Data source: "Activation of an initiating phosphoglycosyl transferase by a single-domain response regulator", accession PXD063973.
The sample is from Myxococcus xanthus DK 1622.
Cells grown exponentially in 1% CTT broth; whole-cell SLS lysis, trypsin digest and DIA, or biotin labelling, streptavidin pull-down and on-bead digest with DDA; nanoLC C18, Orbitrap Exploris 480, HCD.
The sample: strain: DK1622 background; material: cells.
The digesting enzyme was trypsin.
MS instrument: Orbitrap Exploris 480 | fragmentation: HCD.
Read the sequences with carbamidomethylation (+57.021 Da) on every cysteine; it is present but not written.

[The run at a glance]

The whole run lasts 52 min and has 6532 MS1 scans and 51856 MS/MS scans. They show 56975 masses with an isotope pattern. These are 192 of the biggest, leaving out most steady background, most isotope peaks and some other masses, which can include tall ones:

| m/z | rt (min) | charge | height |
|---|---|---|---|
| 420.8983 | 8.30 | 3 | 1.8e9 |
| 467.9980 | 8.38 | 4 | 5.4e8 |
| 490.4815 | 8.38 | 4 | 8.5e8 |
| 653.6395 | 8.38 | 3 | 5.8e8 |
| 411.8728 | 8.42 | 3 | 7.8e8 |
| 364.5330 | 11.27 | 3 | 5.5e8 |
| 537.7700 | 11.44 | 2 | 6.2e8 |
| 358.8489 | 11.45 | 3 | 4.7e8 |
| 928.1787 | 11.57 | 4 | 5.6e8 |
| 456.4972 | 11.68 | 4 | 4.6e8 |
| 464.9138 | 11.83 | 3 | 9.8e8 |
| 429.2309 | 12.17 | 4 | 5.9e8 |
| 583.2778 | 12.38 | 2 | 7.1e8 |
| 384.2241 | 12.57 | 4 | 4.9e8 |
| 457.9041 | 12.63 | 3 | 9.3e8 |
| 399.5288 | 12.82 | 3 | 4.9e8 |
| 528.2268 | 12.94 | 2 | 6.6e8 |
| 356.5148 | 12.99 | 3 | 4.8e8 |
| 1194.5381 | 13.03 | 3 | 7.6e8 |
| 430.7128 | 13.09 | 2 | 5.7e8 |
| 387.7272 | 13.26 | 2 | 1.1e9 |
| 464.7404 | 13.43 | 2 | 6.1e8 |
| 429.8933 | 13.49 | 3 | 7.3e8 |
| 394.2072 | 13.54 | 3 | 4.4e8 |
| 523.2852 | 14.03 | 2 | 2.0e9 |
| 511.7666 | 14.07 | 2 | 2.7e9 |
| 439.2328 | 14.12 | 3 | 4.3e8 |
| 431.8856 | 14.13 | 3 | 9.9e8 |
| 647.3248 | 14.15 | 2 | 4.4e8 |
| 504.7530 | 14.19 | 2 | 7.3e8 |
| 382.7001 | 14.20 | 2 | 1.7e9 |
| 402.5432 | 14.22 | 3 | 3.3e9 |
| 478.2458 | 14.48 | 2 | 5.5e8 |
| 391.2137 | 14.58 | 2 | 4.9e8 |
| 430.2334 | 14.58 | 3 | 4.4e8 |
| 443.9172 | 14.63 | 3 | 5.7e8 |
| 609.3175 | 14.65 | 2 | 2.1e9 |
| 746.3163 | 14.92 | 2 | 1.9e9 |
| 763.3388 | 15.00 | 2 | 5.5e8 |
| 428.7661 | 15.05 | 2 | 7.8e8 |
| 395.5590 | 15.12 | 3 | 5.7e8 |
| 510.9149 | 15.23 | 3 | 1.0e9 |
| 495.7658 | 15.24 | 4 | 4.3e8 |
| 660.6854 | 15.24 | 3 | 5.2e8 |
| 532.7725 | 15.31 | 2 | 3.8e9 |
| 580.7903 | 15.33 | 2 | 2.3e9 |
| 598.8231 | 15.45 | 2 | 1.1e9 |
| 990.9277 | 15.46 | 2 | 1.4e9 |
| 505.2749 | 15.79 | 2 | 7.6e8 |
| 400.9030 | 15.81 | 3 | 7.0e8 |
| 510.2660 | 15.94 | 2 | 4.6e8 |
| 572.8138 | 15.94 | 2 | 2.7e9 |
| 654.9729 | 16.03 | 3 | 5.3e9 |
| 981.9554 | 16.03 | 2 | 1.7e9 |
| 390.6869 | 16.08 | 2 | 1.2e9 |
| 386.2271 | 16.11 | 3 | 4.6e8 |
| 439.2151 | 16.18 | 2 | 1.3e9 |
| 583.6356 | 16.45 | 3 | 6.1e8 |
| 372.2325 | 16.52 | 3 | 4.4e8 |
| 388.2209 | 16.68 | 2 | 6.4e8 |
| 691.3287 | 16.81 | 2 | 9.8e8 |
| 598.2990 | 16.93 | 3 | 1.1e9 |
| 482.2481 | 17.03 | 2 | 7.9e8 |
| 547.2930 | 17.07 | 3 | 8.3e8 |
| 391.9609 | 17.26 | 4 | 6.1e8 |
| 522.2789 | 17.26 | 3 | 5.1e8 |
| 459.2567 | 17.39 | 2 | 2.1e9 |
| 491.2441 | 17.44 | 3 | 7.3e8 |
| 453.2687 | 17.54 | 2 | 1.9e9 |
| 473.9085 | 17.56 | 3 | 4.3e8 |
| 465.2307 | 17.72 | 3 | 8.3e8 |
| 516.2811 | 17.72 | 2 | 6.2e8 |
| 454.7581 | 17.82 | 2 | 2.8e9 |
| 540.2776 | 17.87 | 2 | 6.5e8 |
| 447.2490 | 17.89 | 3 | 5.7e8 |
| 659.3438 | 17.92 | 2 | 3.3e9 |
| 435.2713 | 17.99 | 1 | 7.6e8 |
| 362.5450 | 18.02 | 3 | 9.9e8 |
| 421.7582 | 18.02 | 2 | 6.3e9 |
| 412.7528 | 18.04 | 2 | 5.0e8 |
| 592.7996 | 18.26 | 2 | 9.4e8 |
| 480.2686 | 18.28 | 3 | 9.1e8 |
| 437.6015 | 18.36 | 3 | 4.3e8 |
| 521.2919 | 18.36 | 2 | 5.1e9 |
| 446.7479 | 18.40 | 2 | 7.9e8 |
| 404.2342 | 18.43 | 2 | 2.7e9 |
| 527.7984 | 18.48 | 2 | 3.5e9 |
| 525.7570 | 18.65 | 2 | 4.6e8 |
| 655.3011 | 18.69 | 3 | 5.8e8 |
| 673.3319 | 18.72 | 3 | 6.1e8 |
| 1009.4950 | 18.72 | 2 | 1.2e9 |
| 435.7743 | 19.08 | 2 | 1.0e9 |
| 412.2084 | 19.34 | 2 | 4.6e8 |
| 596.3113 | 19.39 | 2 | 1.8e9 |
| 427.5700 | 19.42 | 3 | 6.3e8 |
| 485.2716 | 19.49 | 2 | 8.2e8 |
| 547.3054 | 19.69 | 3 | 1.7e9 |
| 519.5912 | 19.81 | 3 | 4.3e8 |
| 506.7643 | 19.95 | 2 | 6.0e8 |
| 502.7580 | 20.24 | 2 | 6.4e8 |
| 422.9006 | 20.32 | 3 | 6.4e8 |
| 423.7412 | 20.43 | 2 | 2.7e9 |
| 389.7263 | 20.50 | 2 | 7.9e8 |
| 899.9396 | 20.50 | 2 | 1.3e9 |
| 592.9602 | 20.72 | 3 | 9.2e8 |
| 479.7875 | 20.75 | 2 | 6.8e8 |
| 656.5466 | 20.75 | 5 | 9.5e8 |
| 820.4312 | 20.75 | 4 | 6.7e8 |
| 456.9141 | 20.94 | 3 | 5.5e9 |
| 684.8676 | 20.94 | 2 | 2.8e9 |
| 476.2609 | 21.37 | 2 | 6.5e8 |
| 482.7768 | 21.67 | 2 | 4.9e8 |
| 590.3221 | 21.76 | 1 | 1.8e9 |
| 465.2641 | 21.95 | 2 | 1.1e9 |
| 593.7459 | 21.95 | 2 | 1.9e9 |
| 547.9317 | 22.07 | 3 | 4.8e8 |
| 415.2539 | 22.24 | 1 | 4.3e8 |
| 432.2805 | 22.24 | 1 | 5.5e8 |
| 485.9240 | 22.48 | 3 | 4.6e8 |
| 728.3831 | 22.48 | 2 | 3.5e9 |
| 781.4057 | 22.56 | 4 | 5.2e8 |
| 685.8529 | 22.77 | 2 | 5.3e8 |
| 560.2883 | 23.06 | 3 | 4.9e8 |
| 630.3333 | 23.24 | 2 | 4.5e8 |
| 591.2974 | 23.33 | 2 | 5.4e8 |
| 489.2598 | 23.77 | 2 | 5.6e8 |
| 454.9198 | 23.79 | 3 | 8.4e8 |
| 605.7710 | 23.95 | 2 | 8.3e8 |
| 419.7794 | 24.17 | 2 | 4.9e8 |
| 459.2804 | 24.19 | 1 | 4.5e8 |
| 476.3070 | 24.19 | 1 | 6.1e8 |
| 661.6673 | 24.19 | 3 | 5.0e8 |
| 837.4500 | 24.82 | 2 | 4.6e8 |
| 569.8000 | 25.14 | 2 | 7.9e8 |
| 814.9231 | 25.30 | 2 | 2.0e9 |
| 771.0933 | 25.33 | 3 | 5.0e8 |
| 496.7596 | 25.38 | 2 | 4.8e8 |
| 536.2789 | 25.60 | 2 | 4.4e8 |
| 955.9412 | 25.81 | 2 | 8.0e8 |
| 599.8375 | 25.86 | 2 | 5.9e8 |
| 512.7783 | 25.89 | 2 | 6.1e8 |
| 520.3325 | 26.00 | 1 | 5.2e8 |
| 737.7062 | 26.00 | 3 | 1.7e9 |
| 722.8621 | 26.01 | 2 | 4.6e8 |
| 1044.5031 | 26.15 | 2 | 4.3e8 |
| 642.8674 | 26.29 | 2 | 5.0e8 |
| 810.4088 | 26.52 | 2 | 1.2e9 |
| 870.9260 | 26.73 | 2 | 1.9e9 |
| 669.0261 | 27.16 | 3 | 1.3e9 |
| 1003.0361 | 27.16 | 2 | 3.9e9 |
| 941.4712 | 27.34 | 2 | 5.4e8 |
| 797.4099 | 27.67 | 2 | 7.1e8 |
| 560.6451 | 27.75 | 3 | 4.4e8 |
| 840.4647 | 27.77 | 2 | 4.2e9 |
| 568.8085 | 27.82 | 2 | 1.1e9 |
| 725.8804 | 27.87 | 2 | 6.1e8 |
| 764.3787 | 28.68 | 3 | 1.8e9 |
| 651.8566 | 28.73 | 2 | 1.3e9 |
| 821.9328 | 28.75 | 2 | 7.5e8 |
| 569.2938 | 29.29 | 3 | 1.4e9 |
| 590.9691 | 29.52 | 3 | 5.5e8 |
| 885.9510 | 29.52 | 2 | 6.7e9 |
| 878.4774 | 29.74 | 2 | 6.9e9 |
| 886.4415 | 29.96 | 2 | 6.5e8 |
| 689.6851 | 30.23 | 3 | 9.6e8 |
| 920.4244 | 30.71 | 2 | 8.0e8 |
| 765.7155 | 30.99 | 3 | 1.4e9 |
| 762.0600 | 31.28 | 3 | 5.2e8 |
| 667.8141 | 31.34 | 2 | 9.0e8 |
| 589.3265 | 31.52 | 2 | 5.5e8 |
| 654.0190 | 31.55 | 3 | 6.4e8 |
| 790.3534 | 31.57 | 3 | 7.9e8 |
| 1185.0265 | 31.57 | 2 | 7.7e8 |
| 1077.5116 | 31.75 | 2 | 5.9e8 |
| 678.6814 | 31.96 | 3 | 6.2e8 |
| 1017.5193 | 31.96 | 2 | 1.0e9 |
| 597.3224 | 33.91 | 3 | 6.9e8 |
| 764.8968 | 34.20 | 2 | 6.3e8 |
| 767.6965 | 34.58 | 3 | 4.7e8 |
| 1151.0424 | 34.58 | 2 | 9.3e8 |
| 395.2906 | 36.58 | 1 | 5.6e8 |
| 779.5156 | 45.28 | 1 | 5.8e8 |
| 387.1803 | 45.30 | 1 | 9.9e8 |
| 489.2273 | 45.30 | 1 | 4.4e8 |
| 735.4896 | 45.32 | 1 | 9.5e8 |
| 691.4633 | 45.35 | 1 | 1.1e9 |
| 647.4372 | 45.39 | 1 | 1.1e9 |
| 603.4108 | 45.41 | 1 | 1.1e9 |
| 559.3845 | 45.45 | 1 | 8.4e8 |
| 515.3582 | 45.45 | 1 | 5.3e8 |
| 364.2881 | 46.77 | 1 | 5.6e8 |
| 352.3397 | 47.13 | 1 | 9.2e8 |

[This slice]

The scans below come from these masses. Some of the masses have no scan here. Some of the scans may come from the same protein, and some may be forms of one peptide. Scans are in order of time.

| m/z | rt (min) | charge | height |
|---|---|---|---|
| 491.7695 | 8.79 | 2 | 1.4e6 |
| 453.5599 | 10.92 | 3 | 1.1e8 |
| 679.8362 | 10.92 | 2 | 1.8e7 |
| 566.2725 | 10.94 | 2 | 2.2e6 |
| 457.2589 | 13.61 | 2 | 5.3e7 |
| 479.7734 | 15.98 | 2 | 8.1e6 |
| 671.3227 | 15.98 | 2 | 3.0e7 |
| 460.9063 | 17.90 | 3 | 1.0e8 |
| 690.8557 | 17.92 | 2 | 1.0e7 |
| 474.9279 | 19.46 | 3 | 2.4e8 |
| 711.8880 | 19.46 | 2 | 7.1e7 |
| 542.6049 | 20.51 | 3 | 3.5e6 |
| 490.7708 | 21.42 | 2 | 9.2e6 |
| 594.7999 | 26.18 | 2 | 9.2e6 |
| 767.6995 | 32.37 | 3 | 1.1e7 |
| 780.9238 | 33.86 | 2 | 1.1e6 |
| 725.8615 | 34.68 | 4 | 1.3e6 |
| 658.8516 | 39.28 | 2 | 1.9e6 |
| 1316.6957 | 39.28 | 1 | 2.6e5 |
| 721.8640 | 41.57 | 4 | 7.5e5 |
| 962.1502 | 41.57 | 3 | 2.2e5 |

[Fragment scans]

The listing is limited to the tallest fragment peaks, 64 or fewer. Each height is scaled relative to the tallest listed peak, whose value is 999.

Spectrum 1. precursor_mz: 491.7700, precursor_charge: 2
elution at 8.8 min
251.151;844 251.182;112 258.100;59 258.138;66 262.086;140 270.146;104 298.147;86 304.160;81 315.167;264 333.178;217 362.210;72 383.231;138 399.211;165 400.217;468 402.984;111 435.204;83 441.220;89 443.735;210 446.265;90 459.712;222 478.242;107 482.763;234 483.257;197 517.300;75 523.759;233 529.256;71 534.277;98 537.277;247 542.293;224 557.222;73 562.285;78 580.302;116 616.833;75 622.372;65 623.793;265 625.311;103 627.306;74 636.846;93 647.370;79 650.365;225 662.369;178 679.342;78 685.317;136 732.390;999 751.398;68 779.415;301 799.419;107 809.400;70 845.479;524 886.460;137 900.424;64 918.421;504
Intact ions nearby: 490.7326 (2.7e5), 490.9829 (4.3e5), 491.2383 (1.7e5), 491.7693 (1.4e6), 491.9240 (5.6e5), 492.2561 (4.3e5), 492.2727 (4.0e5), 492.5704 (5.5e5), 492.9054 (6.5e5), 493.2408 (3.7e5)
Interpreted peaks: {"y3 +EGK": 333.178, "y4 +L": 446.265, "y5 +A": 517.300, "y7 +SQ": 732.390, "y8 +L": 845.479, "b2 +HL": 251.151, "b5 +SQA": 537.277, "b6 +L": 650.365, "b7 +E": 779.415, "y3-H2O": 315.167, "a6": 622.372, "prec-H2O++": 482.763, "prec-NH3++": 483.257}
Sequence: HLSQALEGK
Estimated probability: 99%
Source protein: histidine kinase (MXAN_0612, Q1DEP3)

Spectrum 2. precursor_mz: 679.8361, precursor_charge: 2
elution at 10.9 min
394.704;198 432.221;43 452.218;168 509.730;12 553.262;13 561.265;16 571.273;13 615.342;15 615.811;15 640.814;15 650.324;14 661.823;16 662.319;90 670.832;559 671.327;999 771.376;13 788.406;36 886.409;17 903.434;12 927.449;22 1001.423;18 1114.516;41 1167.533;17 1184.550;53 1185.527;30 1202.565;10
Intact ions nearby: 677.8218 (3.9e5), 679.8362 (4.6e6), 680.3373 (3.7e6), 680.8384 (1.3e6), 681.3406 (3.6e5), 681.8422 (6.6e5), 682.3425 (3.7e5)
Interpreted peaks: {"y4": 432.221, "y5 +E": 561.265, "y7 +AR": 788.406, "y7++": 394.704, "y8 +D": 903.434, "y8++": 452.218, "y9++ +D": 509.730, "y11++ +VL": 615.811, "b5": 571.273, "b8 +ARE": 927.449, "b11 +GAE": 1184.550, "y7-NH3": 771.376, "y8-NH3": 886.409, "y9-NH3": 1001.423, "y10-NH3": 1114.516, "b5-H2O": 553.262, "b11-NH3": 1167.533, "prec-H2O++": 670.832, "prec-NH3++": 671.327}
Sequence: QVLDDAREGAER
Estimated probability: 99%
Source protein: histidine kinase (MXAN_0612, Q1DEP3)

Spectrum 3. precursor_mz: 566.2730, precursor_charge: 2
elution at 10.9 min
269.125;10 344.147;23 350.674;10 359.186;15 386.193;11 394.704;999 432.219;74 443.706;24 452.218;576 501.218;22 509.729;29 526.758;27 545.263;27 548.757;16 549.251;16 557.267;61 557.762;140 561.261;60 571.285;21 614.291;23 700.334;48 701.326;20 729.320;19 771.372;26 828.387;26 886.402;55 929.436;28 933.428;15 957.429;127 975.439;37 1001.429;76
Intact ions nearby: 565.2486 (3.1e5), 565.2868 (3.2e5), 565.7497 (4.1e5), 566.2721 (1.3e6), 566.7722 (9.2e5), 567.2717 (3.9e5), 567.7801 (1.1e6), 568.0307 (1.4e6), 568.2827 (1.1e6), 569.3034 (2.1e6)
Relative to scan 2, the neutral mass is about 227.13 Da lighter. The two peak together, so the shorter may have broken off the longer in the ion source. The peaks in common include that scan's y4, y5, y7++, y8++ and y9++. Shifted by that mass: that scan's b5 to 344.147 (b3 here), b8 to 700.334 (b6 here), b11 to 957.429 (b9 here).
Interpreted peaks: {"y4": 432.219, "y5 +E": 561.261, "y6++ +R": 359.186, "y7++ +A": 394.704, "y8++ +D": 452.218, "y9++ +D": 509.729, "b3 +LDD": 344.147, "b5 +AR": 571.285, "b6 +E": 700.334, "b8 +GA": 828.387, "b9 +E": 957.429, "y6-NH3++": 350.674, "y7-NH3": 771.372, "y7-NH3++": 386.193, "y8-NH3": 886.402, "y8-NH3++": 443.706, "y9-NH3": 1001.429, "y9-NH3++": 501.218, "a9": 929.436, "prec-H2O++": 557.267, "prec-NH3++": 557.762}
Sequence: LDDAREGAER
Estimated probability: 99%
Source protein: histidine kinase (MXAN_0612, Q1DEP3)

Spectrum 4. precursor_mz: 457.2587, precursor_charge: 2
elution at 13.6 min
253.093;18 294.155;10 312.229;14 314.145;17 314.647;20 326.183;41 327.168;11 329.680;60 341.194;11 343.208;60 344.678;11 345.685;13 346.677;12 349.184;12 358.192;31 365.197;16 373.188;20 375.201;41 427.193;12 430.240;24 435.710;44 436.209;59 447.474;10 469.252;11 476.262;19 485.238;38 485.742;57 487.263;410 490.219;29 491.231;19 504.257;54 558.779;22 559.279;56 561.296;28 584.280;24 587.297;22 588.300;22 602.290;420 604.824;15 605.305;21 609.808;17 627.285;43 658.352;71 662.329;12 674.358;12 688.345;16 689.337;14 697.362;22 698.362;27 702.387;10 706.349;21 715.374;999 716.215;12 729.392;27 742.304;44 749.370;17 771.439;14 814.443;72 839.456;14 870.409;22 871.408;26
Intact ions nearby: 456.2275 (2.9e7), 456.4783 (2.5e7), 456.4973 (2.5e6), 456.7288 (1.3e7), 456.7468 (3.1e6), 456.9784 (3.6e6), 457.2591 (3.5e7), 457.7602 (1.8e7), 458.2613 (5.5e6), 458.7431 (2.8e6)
Interpreted peaks: {"y3 +PAR": 343.208, "y4 +S": 430.240, "y5 +G": 487.263, "y6 +D": 602.290, "y7 +L": 715.374, "y7++": 358.192, "y8 +V": 814.443, "b3 +VVL": 312.229, "y3-NH3": 326.183, "y5-H2O": 469.252, "y6-H2O": 584.280, "y7-H2O": 697.362, "y7-H2O++": 349.184}
Sequence: VVLDGSPAR
Estimated probability: 99%
Source protein: histidine kinase (MXAN_0612, Q1DEP3)

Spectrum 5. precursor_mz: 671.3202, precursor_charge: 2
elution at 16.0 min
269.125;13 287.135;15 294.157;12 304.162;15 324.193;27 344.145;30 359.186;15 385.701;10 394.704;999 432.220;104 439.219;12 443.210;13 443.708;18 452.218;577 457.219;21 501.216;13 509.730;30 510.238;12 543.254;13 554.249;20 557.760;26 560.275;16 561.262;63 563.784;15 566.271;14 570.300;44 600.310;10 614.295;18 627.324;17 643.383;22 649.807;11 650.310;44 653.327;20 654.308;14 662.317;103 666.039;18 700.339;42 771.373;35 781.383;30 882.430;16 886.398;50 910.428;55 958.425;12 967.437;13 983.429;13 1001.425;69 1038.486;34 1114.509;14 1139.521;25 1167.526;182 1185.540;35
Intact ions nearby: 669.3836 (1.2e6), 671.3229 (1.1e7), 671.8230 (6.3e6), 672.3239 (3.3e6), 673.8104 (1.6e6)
Compared with scan 2, this peptide measures about 17.03 Da lighter. Recurring here: that scan's y4, y5, y7++, y8++ and y9++. Moved by the same mass: that scan's b5 to 554.249, b8 to 910.428, b11 to 1167.526.
Interpreted peaks: {"y2 +ER": 304.162, "y4 +GA": 432.220, "y5 +E": 561.262, "y6++ +R": 359.186, "y7++ +A": 394.704, "y8++ +D": 452.218, "y9++ +D": 509.730, "y10++ +L": 566.271, "b3 +(-17.03)-QVL": 324.193, "b4 +D": 439.219, "b5 +D": 554.249, "b7 +AR": 781.383, "b8 +E": 910.428, "b9 +G": 967.437, "b10 +A": 1038.486, "b11 +E": 1167.526, "y2-NH3": 287.135, "y5-H2O": 543.254, "y6-NH3": 700.339, "y7-NH3": 771.373, "y7-H2O++": 385.701, "y8-NH3": 886.398, "y8-H2O++": 443.210, "y8-NH3++": 443.708, "y9-NH3": 1001.425, "y9-NH3++": 501.216, "y10-NH3": 1114.509, "y10-NH3++": 557.760, "a8": 882.430, "prec-H2O++": 662.317, "int LDD": 344.145}
Sequence: (-17.03)-QVLDDAREGAER
Estimated probability: 99%
Source protein: histidine kinase (MXAN_0612, Q1DEP3)

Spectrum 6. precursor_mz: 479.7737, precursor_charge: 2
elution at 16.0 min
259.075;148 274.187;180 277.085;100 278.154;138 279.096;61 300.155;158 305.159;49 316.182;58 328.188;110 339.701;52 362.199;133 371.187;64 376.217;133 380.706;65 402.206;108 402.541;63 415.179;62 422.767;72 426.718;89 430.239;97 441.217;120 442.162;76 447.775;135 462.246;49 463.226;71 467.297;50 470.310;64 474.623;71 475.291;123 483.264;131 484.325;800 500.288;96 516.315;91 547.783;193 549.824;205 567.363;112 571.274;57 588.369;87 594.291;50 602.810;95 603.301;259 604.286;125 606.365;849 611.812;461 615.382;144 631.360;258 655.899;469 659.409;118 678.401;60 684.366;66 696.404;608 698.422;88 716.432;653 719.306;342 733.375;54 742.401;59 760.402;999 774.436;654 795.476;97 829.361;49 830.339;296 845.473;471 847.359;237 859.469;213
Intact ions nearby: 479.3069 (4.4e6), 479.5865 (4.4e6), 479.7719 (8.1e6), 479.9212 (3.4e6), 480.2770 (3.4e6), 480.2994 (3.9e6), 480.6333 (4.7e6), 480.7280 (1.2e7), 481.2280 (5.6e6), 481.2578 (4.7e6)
Interpreted peaks: {"y2 +VR": 274.187, "y4 +PL": 484.325, "y5 +M(+15.99)": 631.360, "y5++": 316.182, "y6 +E": 760.402, "y6++": 380.706, "y7 +V": 859.469, "y7++": 430.239, "b3 +VVE": 328.188, "y4-NH3": 467.297, "y5-CH4SO": 567.363, "y6-CH4SO": 696.404, "y7-CH4SO": 795.476, "prec-CH4SO++": 447.775}
Sequence: VVEM(+15.99)PLVR
Estimated probability: 98%
Source protein: histidine kinase (MXAN_0612, Q1DEP3)

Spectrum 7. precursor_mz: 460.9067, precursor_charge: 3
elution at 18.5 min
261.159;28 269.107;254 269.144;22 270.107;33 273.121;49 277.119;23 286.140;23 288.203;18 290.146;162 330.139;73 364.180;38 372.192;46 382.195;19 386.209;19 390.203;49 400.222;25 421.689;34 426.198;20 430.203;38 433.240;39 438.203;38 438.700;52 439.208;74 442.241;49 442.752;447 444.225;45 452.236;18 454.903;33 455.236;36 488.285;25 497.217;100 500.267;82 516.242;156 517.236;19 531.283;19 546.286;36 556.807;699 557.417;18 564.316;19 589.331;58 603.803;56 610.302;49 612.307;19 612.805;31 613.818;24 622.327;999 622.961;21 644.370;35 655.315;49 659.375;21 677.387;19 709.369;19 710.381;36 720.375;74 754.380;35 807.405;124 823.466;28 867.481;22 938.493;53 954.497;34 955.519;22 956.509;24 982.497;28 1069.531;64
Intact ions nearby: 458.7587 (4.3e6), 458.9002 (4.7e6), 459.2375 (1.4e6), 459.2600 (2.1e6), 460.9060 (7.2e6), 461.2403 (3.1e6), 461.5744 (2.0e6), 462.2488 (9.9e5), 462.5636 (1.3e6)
Interpreted peaks: {"y2 +DR": 290.146, "y4 +PE": 516.242, "y6++ +VR": 386.209, "y7++ +L": 442.752, "y8++ +D": 500.267, "y9++ +L": 556.807, "y10++ +M": 622.327, "b2 +HM": 269.107, "b3 +L": 382.195, "b4 +D": 497.217, "b5 +L": 610.302, "b6 +V": 709.369, "b7++ +R": 433.240, "b9++ +PE": 546.286, "b10++ +D": 603.803, "y2-NH3": 273.121, "y5-NH3": 655.315, "y6-NH3": 754.380, "y8-NH3": 982.497, "y10-NH3++": 613.818, "b3-H2O": 364.180, "prec-H2O+++": 454.903, "prec-NH3+++": 455.236}
Sequence: HMLDLVRPEDR
Estimated probability: 99%
Source protein: histidine kinase (MXAN_0612, Q1DEP3)

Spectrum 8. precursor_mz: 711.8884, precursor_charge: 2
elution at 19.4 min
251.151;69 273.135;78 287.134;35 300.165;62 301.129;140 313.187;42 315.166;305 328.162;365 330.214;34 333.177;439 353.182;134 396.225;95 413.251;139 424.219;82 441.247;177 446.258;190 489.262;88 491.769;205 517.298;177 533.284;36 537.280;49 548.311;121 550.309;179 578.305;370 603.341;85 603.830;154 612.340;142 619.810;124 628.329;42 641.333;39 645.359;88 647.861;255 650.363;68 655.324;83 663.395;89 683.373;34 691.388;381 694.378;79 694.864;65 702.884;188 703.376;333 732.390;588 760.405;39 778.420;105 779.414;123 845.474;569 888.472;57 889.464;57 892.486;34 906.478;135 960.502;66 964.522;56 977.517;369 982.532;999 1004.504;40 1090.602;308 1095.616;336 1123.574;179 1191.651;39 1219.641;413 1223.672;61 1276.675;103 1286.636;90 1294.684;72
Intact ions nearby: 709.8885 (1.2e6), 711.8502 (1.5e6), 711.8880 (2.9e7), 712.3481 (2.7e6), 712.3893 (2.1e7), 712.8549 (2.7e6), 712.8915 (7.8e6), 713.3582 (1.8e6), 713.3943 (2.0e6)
Against scan 1, the neutral mass is about 440.24 Da heavier. Recurring here: scan 1's y3, y4, y5, y7 and y8. Moved by the same mass: that scan's b2 to 691.388 (b7 here), b5 to 977.517 (b10 here), b6 to 1090.602 (b11 here), b7 to 1219.641 (b12 here).
Interpreted peaks: {"y3 +EGK": 333.177, "y4 +L": 446.258, "y5 +A": 517.298, "y6 +Q": 645.359, "y7 +S": 732.390, "y8 +L": 845.474, "y9 +H": 982.532, "y9++": 491.769, "y10 +L": 1095.616, "y10++": 548.311, "y11 +Q": 1223.672, "y11++": 612.340, "y12++ +A": 647.861, "y13++ +A": 683.373, "b4": 328.162, "b5 +L": 441.247, "b6 +H": 578.305, "b7 +L": 691.388, "b8 +S": 778.420, "b9 +Q": 906.478, "b10 +A": 977.517, "b10++": 489.262, "b11 +L": 1090.602, "b12 +E": 1219.641, "b13 +G": 1276.675, "y3-H2O": 315.166, "y6-NH3": 628.329, "y9-H2O": 964.522, "y11-H2O++": 603.341, "y11-NH3++": 603.830, "b5-NH3": 424.219, "b8-H2O": 760.405, "b9-H2O": 888.472, "a4": 300.165, "a5": 413.251, "a6": 550.309, "a7": 663.395, "a12": 1191.651, "prec-H2O++": 702.884, "prec-NH3++": 703.376, "int LH": 251.151, "int SQA": 287.134, "int AQL": 313.187}
Sequence: GAAQLHLSQALEGK
Estimated probability: 99%
Source protein: histidine kinase (MXAN_0612, Q1DEP3)

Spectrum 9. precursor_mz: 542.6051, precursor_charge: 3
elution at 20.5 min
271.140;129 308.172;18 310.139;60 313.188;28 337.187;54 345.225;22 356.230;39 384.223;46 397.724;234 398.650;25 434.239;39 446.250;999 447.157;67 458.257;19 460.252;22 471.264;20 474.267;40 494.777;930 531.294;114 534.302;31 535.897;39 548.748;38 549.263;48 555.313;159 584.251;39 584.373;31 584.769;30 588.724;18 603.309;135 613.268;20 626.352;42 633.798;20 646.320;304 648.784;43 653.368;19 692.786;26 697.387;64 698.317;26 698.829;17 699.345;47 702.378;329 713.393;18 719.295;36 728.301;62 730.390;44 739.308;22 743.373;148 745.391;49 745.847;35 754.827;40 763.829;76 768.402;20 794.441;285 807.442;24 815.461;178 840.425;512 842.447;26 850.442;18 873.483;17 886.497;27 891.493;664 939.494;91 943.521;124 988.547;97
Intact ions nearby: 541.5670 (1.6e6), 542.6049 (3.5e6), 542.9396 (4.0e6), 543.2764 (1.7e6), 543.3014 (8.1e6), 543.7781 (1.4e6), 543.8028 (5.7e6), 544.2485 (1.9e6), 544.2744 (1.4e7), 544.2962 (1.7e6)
Interpreted peaks: {"y6": 653.368, "y13++": 699.345, "b13++": 698.317}
Sequence: VEDGKEESVDVHAVL
Estimated probability: 45%
Other contenders: other 55%
Source protein: histidine kinase (MXAN_0612, Q1DEP3), if the peptide is right

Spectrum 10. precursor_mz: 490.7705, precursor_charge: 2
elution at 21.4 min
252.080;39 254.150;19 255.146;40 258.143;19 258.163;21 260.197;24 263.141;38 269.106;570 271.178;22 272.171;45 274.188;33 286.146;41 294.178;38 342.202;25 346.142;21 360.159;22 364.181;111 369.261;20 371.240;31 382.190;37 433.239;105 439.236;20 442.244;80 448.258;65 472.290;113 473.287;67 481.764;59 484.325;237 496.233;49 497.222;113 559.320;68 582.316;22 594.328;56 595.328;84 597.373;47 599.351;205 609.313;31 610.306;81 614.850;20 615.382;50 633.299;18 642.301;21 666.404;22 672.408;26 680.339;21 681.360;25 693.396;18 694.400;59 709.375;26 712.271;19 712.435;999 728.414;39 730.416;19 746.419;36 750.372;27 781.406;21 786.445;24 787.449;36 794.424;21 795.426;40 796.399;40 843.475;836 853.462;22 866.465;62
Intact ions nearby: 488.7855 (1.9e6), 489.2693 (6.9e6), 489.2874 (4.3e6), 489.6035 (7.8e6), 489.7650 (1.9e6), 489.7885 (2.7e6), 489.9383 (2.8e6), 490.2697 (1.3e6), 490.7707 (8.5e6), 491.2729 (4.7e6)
Compared with scan 7, this peptide measures about 400.17 Da lighter. Recurring here: that scan's b2, b3, b4, b5, b6 and b7++.
Interpreted peaks: {"y2 +RP": 272.171, "y3 +V": 371.240, "y4 +L": 484.325, "y5 +D": 599.351, "y6 +L": 712.435, "y7 +M": 843.475, "b2 +HM": 269.106, "b3 +L": 382.190, "b4 +D": 497.222, "b5 +L": 610.306, "b6 +V": 709.375, "b7++ +R": 433.239, "y2-NH3": 255.146, "b3-H2O": 364.181, "prec-H2O++": 481.764, "int LDL": 342.202, "int MLD": 360.159, "int LVR": 369.261}
Sequence: HMLDLVRP
Estimated probability: 99%
Source protein: histidine kinase (MXAN_0612, Q1DEP3)

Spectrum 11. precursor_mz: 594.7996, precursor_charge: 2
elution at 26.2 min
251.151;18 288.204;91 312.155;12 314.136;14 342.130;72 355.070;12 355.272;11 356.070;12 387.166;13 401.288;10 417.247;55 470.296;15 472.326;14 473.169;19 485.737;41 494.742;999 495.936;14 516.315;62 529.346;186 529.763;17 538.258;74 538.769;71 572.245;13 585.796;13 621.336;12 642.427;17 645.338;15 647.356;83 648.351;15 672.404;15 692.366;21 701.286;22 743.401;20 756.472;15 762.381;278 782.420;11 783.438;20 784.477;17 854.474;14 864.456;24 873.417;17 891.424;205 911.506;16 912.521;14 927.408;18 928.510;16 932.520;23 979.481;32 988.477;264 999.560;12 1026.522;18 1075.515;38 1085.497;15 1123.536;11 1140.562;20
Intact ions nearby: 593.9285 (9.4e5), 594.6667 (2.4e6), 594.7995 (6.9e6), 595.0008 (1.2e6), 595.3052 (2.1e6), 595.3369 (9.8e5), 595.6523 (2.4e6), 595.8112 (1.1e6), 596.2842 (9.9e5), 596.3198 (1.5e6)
Interpreted peaks: {"y2 +LR": 288.204, "y3 +E": 417.247, "y4 +V": 516.315, "y5 +M": 647.356, "y6 +D": 762.381, "y7 +E": 891.424, "y8 +P": 988.477, "y8++": 494.742, "y9 +S": 1075.515, "y9++": 538.258, "y7-H2O": 873.417, "y8-H2O++": 485.737, "prec-H2O++": 585.796, "int SPE": 314.136, "int PED": 342.130, "int PEDM": 473.169, "int PEDMVE": 701.286}
Sequence: LSPEDMVELR
Estimated probability: 99%
Source protein: histidine kinase (MXAN_0612, Q1DEP3)

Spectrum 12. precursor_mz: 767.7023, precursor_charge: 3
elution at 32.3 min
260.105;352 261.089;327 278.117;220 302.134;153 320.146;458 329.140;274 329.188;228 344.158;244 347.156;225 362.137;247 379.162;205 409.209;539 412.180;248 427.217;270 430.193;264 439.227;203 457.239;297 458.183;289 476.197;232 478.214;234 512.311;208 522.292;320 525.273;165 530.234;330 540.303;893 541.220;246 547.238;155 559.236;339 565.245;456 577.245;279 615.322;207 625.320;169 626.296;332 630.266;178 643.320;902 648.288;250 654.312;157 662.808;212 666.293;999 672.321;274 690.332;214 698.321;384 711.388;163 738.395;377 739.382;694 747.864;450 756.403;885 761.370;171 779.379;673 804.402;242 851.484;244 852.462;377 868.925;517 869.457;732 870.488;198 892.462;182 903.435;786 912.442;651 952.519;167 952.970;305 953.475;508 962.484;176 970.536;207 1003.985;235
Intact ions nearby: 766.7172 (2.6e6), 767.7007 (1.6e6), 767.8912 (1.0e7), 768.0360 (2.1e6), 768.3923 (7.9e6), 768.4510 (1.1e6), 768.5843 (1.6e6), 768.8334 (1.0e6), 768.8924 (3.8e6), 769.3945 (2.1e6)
Interpreted peaks: {"y2 +QM": 278.117, "y3 +T": 379.162, "b12++": 662.808, "b13++ +A": 698.321, "b14++ +V": 747.864, "b15++ +L": 804.402, "b16++ +E": 868.925, "b17++ +S": 912.442, "y2-H2O": 260.105, "y2-NH3": 261.089, "y3-NH3": 362.137, "b17-H2O++": 903.435, "b18-H2O++": 952.970, "b18-NH3++": 953.475, "b19-NH3++": 1003.985, "int SVD": 302.134, "int EDGK": 430.193}
Sequence: VEDGKEESVDVHAVLESVTQM
Estimated probability: 90%
Source protein: histidine kinase (MXAN_0612, Q1DEP3)

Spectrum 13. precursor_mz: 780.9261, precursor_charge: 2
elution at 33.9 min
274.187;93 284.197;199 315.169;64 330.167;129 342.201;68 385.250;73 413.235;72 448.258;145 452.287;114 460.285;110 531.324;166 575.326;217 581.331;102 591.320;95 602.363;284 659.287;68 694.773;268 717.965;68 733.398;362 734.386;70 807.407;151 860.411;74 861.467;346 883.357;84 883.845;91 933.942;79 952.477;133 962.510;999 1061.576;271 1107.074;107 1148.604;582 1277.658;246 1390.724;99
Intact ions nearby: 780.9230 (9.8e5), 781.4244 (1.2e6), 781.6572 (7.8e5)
Interpreted peaks: {"y2 +VR": 274.187, "y4 +SV": 460.285, "y5 +A": 531.324, "y6 +A": 602.363, "y7 +M": 733.398, "y8 +Q": 861.467, "y9 +T": 962.510, "y10 +V": 1061.576, "y11 +S": 1148.604, "y12 +E": 1277.658, "y13 +L": 1390.724, "b3 +AVL": 284.197, "b4 +E": 413.235, "b6-H2O": 581.331, "int LES": 330.167, "int VLE": 342.201}
Sequence: AVLESVTQMAASVVR
Estimated probability: 99%
Source protein: histidine kinase (MXAN_0612, Q1DEP3)

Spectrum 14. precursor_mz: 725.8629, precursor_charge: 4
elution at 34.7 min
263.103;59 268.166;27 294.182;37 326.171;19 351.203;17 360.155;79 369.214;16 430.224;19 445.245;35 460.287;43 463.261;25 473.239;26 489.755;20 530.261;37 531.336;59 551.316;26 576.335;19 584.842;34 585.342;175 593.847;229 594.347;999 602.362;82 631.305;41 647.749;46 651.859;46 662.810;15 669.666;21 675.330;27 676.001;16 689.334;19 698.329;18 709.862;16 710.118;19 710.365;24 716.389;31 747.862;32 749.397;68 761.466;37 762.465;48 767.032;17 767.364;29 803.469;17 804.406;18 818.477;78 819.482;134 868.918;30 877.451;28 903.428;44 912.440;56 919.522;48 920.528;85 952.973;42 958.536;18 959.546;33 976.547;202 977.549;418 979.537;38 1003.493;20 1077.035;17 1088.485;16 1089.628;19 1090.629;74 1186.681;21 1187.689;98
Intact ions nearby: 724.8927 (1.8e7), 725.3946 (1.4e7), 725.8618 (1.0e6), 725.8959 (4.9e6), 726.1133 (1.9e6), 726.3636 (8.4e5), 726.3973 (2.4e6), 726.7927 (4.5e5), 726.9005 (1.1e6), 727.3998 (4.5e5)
Against scan 12, the neutral mass is about 599.34 Da heavier. The peaks in common include scan 12's b12++, b13++, b14++, b15++, b16++ and b17++. Moved by the same mass: scan 12's y2 to 877.451 (y8 here).
Interpreted peaks: {"y4": 460.287, "y6 +AA": 602.362, "y7 +M(+15.99)": 749.397, "y8 +Q": 877.451, "y9++ +T": 489.755, "b10": 1088.485, "b12++ +VH": 662.810, "b13++ +A": 698.329, "b14++ +V": 747.862, "b15++ +L": 804.406, "b16++ +E": 868.918, "b17++ +S": 912.440, "b19+++ +VT": 675.330, "b21+++ +QM(+15.99)": 767.032, "y6-NH3": 585.342, "y8-H2O++": 430.224, "b17-H2O++": 903.428, "b18-H2O++": 952.973, "b19-H2O++": 1003.493, "prec-CH4SO++++": 709.862, "prec-CH4SO++++ iso1": 710.118, "prec-CH4SO++++ iso2": 710.365, "b21+++ iso1": 767.364}
Sequence: VEDGKEESVDVHAVLESVTQM(+15.99)AASVVR
Estimated probability: 90%
Source protein: histidine kinase (MXAN_0612, Q1DEP3)
Likely interfering peptide: FDPIGTGPLGTVFK, 2+, precursor 724.89. Ions: b2 263.103, y2 294.182, b3 360.155, b4 473.239, b5 530.261, y5 551.316, y8 818.477, y9 919.522, y10 976.547, y11 1089.628, y12 1186.681

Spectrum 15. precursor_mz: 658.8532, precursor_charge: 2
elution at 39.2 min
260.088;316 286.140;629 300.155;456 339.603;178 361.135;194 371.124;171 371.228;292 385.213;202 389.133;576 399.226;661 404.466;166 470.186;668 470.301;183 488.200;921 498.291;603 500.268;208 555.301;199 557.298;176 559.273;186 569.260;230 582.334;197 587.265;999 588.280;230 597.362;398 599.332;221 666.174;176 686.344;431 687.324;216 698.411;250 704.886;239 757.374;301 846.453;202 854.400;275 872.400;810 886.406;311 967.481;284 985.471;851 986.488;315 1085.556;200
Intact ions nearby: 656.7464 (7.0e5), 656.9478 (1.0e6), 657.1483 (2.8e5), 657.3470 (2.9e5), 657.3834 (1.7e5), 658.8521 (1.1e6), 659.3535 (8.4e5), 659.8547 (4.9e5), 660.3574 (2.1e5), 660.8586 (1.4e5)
Interpreted peaks: {"b3 +SDG": 260.088, "b4 +E": 389.133, "b5 +V": 488.200, "b6 +V": 587.265, "b7 +V": 686.344, "b8 +A": 757.374, "b9 +D": 872.400, "b10 +L": 985.471, "b4-H2O": 371.124, "b5-H2O": 470.186, "b6-H2O": 569.260, "b9-H2O": 854.400, "b10-H2O": 967.481, "a4": 361.135, "a6": 559.273, "int GEV": 286.140, "int ADL": 300.155, "int VADL": 399.226}
Sequence: SDGEVVVADLVTL
Estimated probability: 99%
Source protein: histidine kinase (MXAN_0612, Q1DEP3)

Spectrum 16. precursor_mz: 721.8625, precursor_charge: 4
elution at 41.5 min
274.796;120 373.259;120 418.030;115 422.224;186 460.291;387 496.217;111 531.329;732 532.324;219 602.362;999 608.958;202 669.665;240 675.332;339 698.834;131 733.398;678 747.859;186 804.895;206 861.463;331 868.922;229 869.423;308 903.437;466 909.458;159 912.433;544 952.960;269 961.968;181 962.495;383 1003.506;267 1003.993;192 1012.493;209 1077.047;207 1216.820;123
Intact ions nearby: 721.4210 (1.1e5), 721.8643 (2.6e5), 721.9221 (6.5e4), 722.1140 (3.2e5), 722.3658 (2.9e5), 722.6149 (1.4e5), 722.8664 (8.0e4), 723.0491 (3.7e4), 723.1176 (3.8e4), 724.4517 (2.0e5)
Compared with scan 14, the neutral mass is about 16.00 Da lighter. Recurring here: scan 14's b14++, b16++, b17++, b19+++, y4 and y6. Shifted by that mass: scan 14's y7 to 733.398, y8 to 861.463.
Interpreted peaks: {"y3 +VVR": 373.259, "y4 +S": 460.291, "y5 +A": 531.329, "y6 +A": 602.362, "y7 +M": 733.398, "y8 +Q": 861.463, "y9 +T": 962.495, "b14++": 747.859, "b16++ +LE": 868.922, "b17++ +S": 912.433, "b18++ +V": 961.968, "b19++ +T": 1012.493, "b19+++": 675.332, "y8-H2O++": 422.224, "b17-H2O++": 903.437, "b18-H2O++": 952.960, "b19-H2O++": 1003.506, "b19-NH3++": 1003.993, "b16++ iso1": 869.423}
Sequence: VEDGKEESVDVHAVLESVTQMAASVVR
Estimated probability: 90%
Source protein: histidine kinase (MXAN_0612, Q1DEP3)

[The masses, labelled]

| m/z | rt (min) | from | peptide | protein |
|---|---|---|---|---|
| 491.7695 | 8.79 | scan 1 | HLSQALEGK | histidine kinase (Q1DEP3) |
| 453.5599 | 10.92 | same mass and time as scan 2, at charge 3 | QVLDDAREGAER | histidine kinase (Q1DEP3) |
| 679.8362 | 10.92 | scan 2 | QVLDDAREGAER | histidine kinase (Q1DEP3) |
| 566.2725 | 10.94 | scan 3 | LDDAREGAER | histidine kinase (Q1DEP3) |
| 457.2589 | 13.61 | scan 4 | VVLDGSPAR | histidine kinase (Q1DEP3) |
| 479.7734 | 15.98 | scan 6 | VVEM(+15.99)PLVR | histidine kinase (Q1DEP3) |
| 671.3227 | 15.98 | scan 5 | (-17.03)-QVLDDAREGAER | histidine kinase (Q1DEP3) |
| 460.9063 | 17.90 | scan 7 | HMLDLVRPEDR | histidine kinase (Q1DEP3) |
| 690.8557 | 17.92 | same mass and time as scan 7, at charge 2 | HMLDLVRPEDR | histidine kinase (Q1DEP3) |
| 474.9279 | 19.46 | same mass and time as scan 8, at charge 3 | GAAQLHLSQALEGK | histidine kinase (Q1DEP3) |
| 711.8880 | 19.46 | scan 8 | GAAQLHLSQALEGK | histidine kinase (Q1DEP3) |
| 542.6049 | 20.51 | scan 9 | VEDGKEESVDVHAVL (only a guess) | histidine kinase (Q1DEP3), if the peptide is right |
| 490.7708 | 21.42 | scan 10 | HMLDLVRP | histidine kinase (Q1DEP3) |
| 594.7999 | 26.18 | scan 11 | LSPEDMVELR | histidine kinase (Q1DEP3) |
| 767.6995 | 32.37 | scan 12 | VEDGKEESVDVHAVLESVTQM | histidine kinase (Q1DEP3) |
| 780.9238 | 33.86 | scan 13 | AVLESVTQMAASVVR | histidine kinase (Q1DEP3) |
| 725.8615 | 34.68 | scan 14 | VEDGKEESVDVHAVLESVTQM(+15.99)AASVVR | histidine kinase (Q1DEP3) |
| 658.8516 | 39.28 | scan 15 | SDGEVVVADLVTL | histidine kinase (Q1DEP3) |
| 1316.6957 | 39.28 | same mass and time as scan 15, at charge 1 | SDGEVVVADLVTL | histidine kinase (Q1DEP3) |
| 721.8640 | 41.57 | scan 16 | VEDGKEESVDVHAVLESVTQMAASVVR | histidine kinase (Q1DEP3) |
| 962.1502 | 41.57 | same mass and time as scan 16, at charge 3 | VEDGKEESVDVHAVLESVTQMAASVVR | histidine kinase (Q1DEP3) |

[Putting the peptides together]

- Scans 1, 2, 3, 4, 5, 6, 7, 8, 10, 11, 12, 13, 14, 15 and 16: 13 peptides of histidine kinase (MXAN_0612, Q1DEP3). These scans cover residues 400-424, 429-449, 451-459, 522-543 and 557-583 of its 723 residues. Scan 9 may belong here too.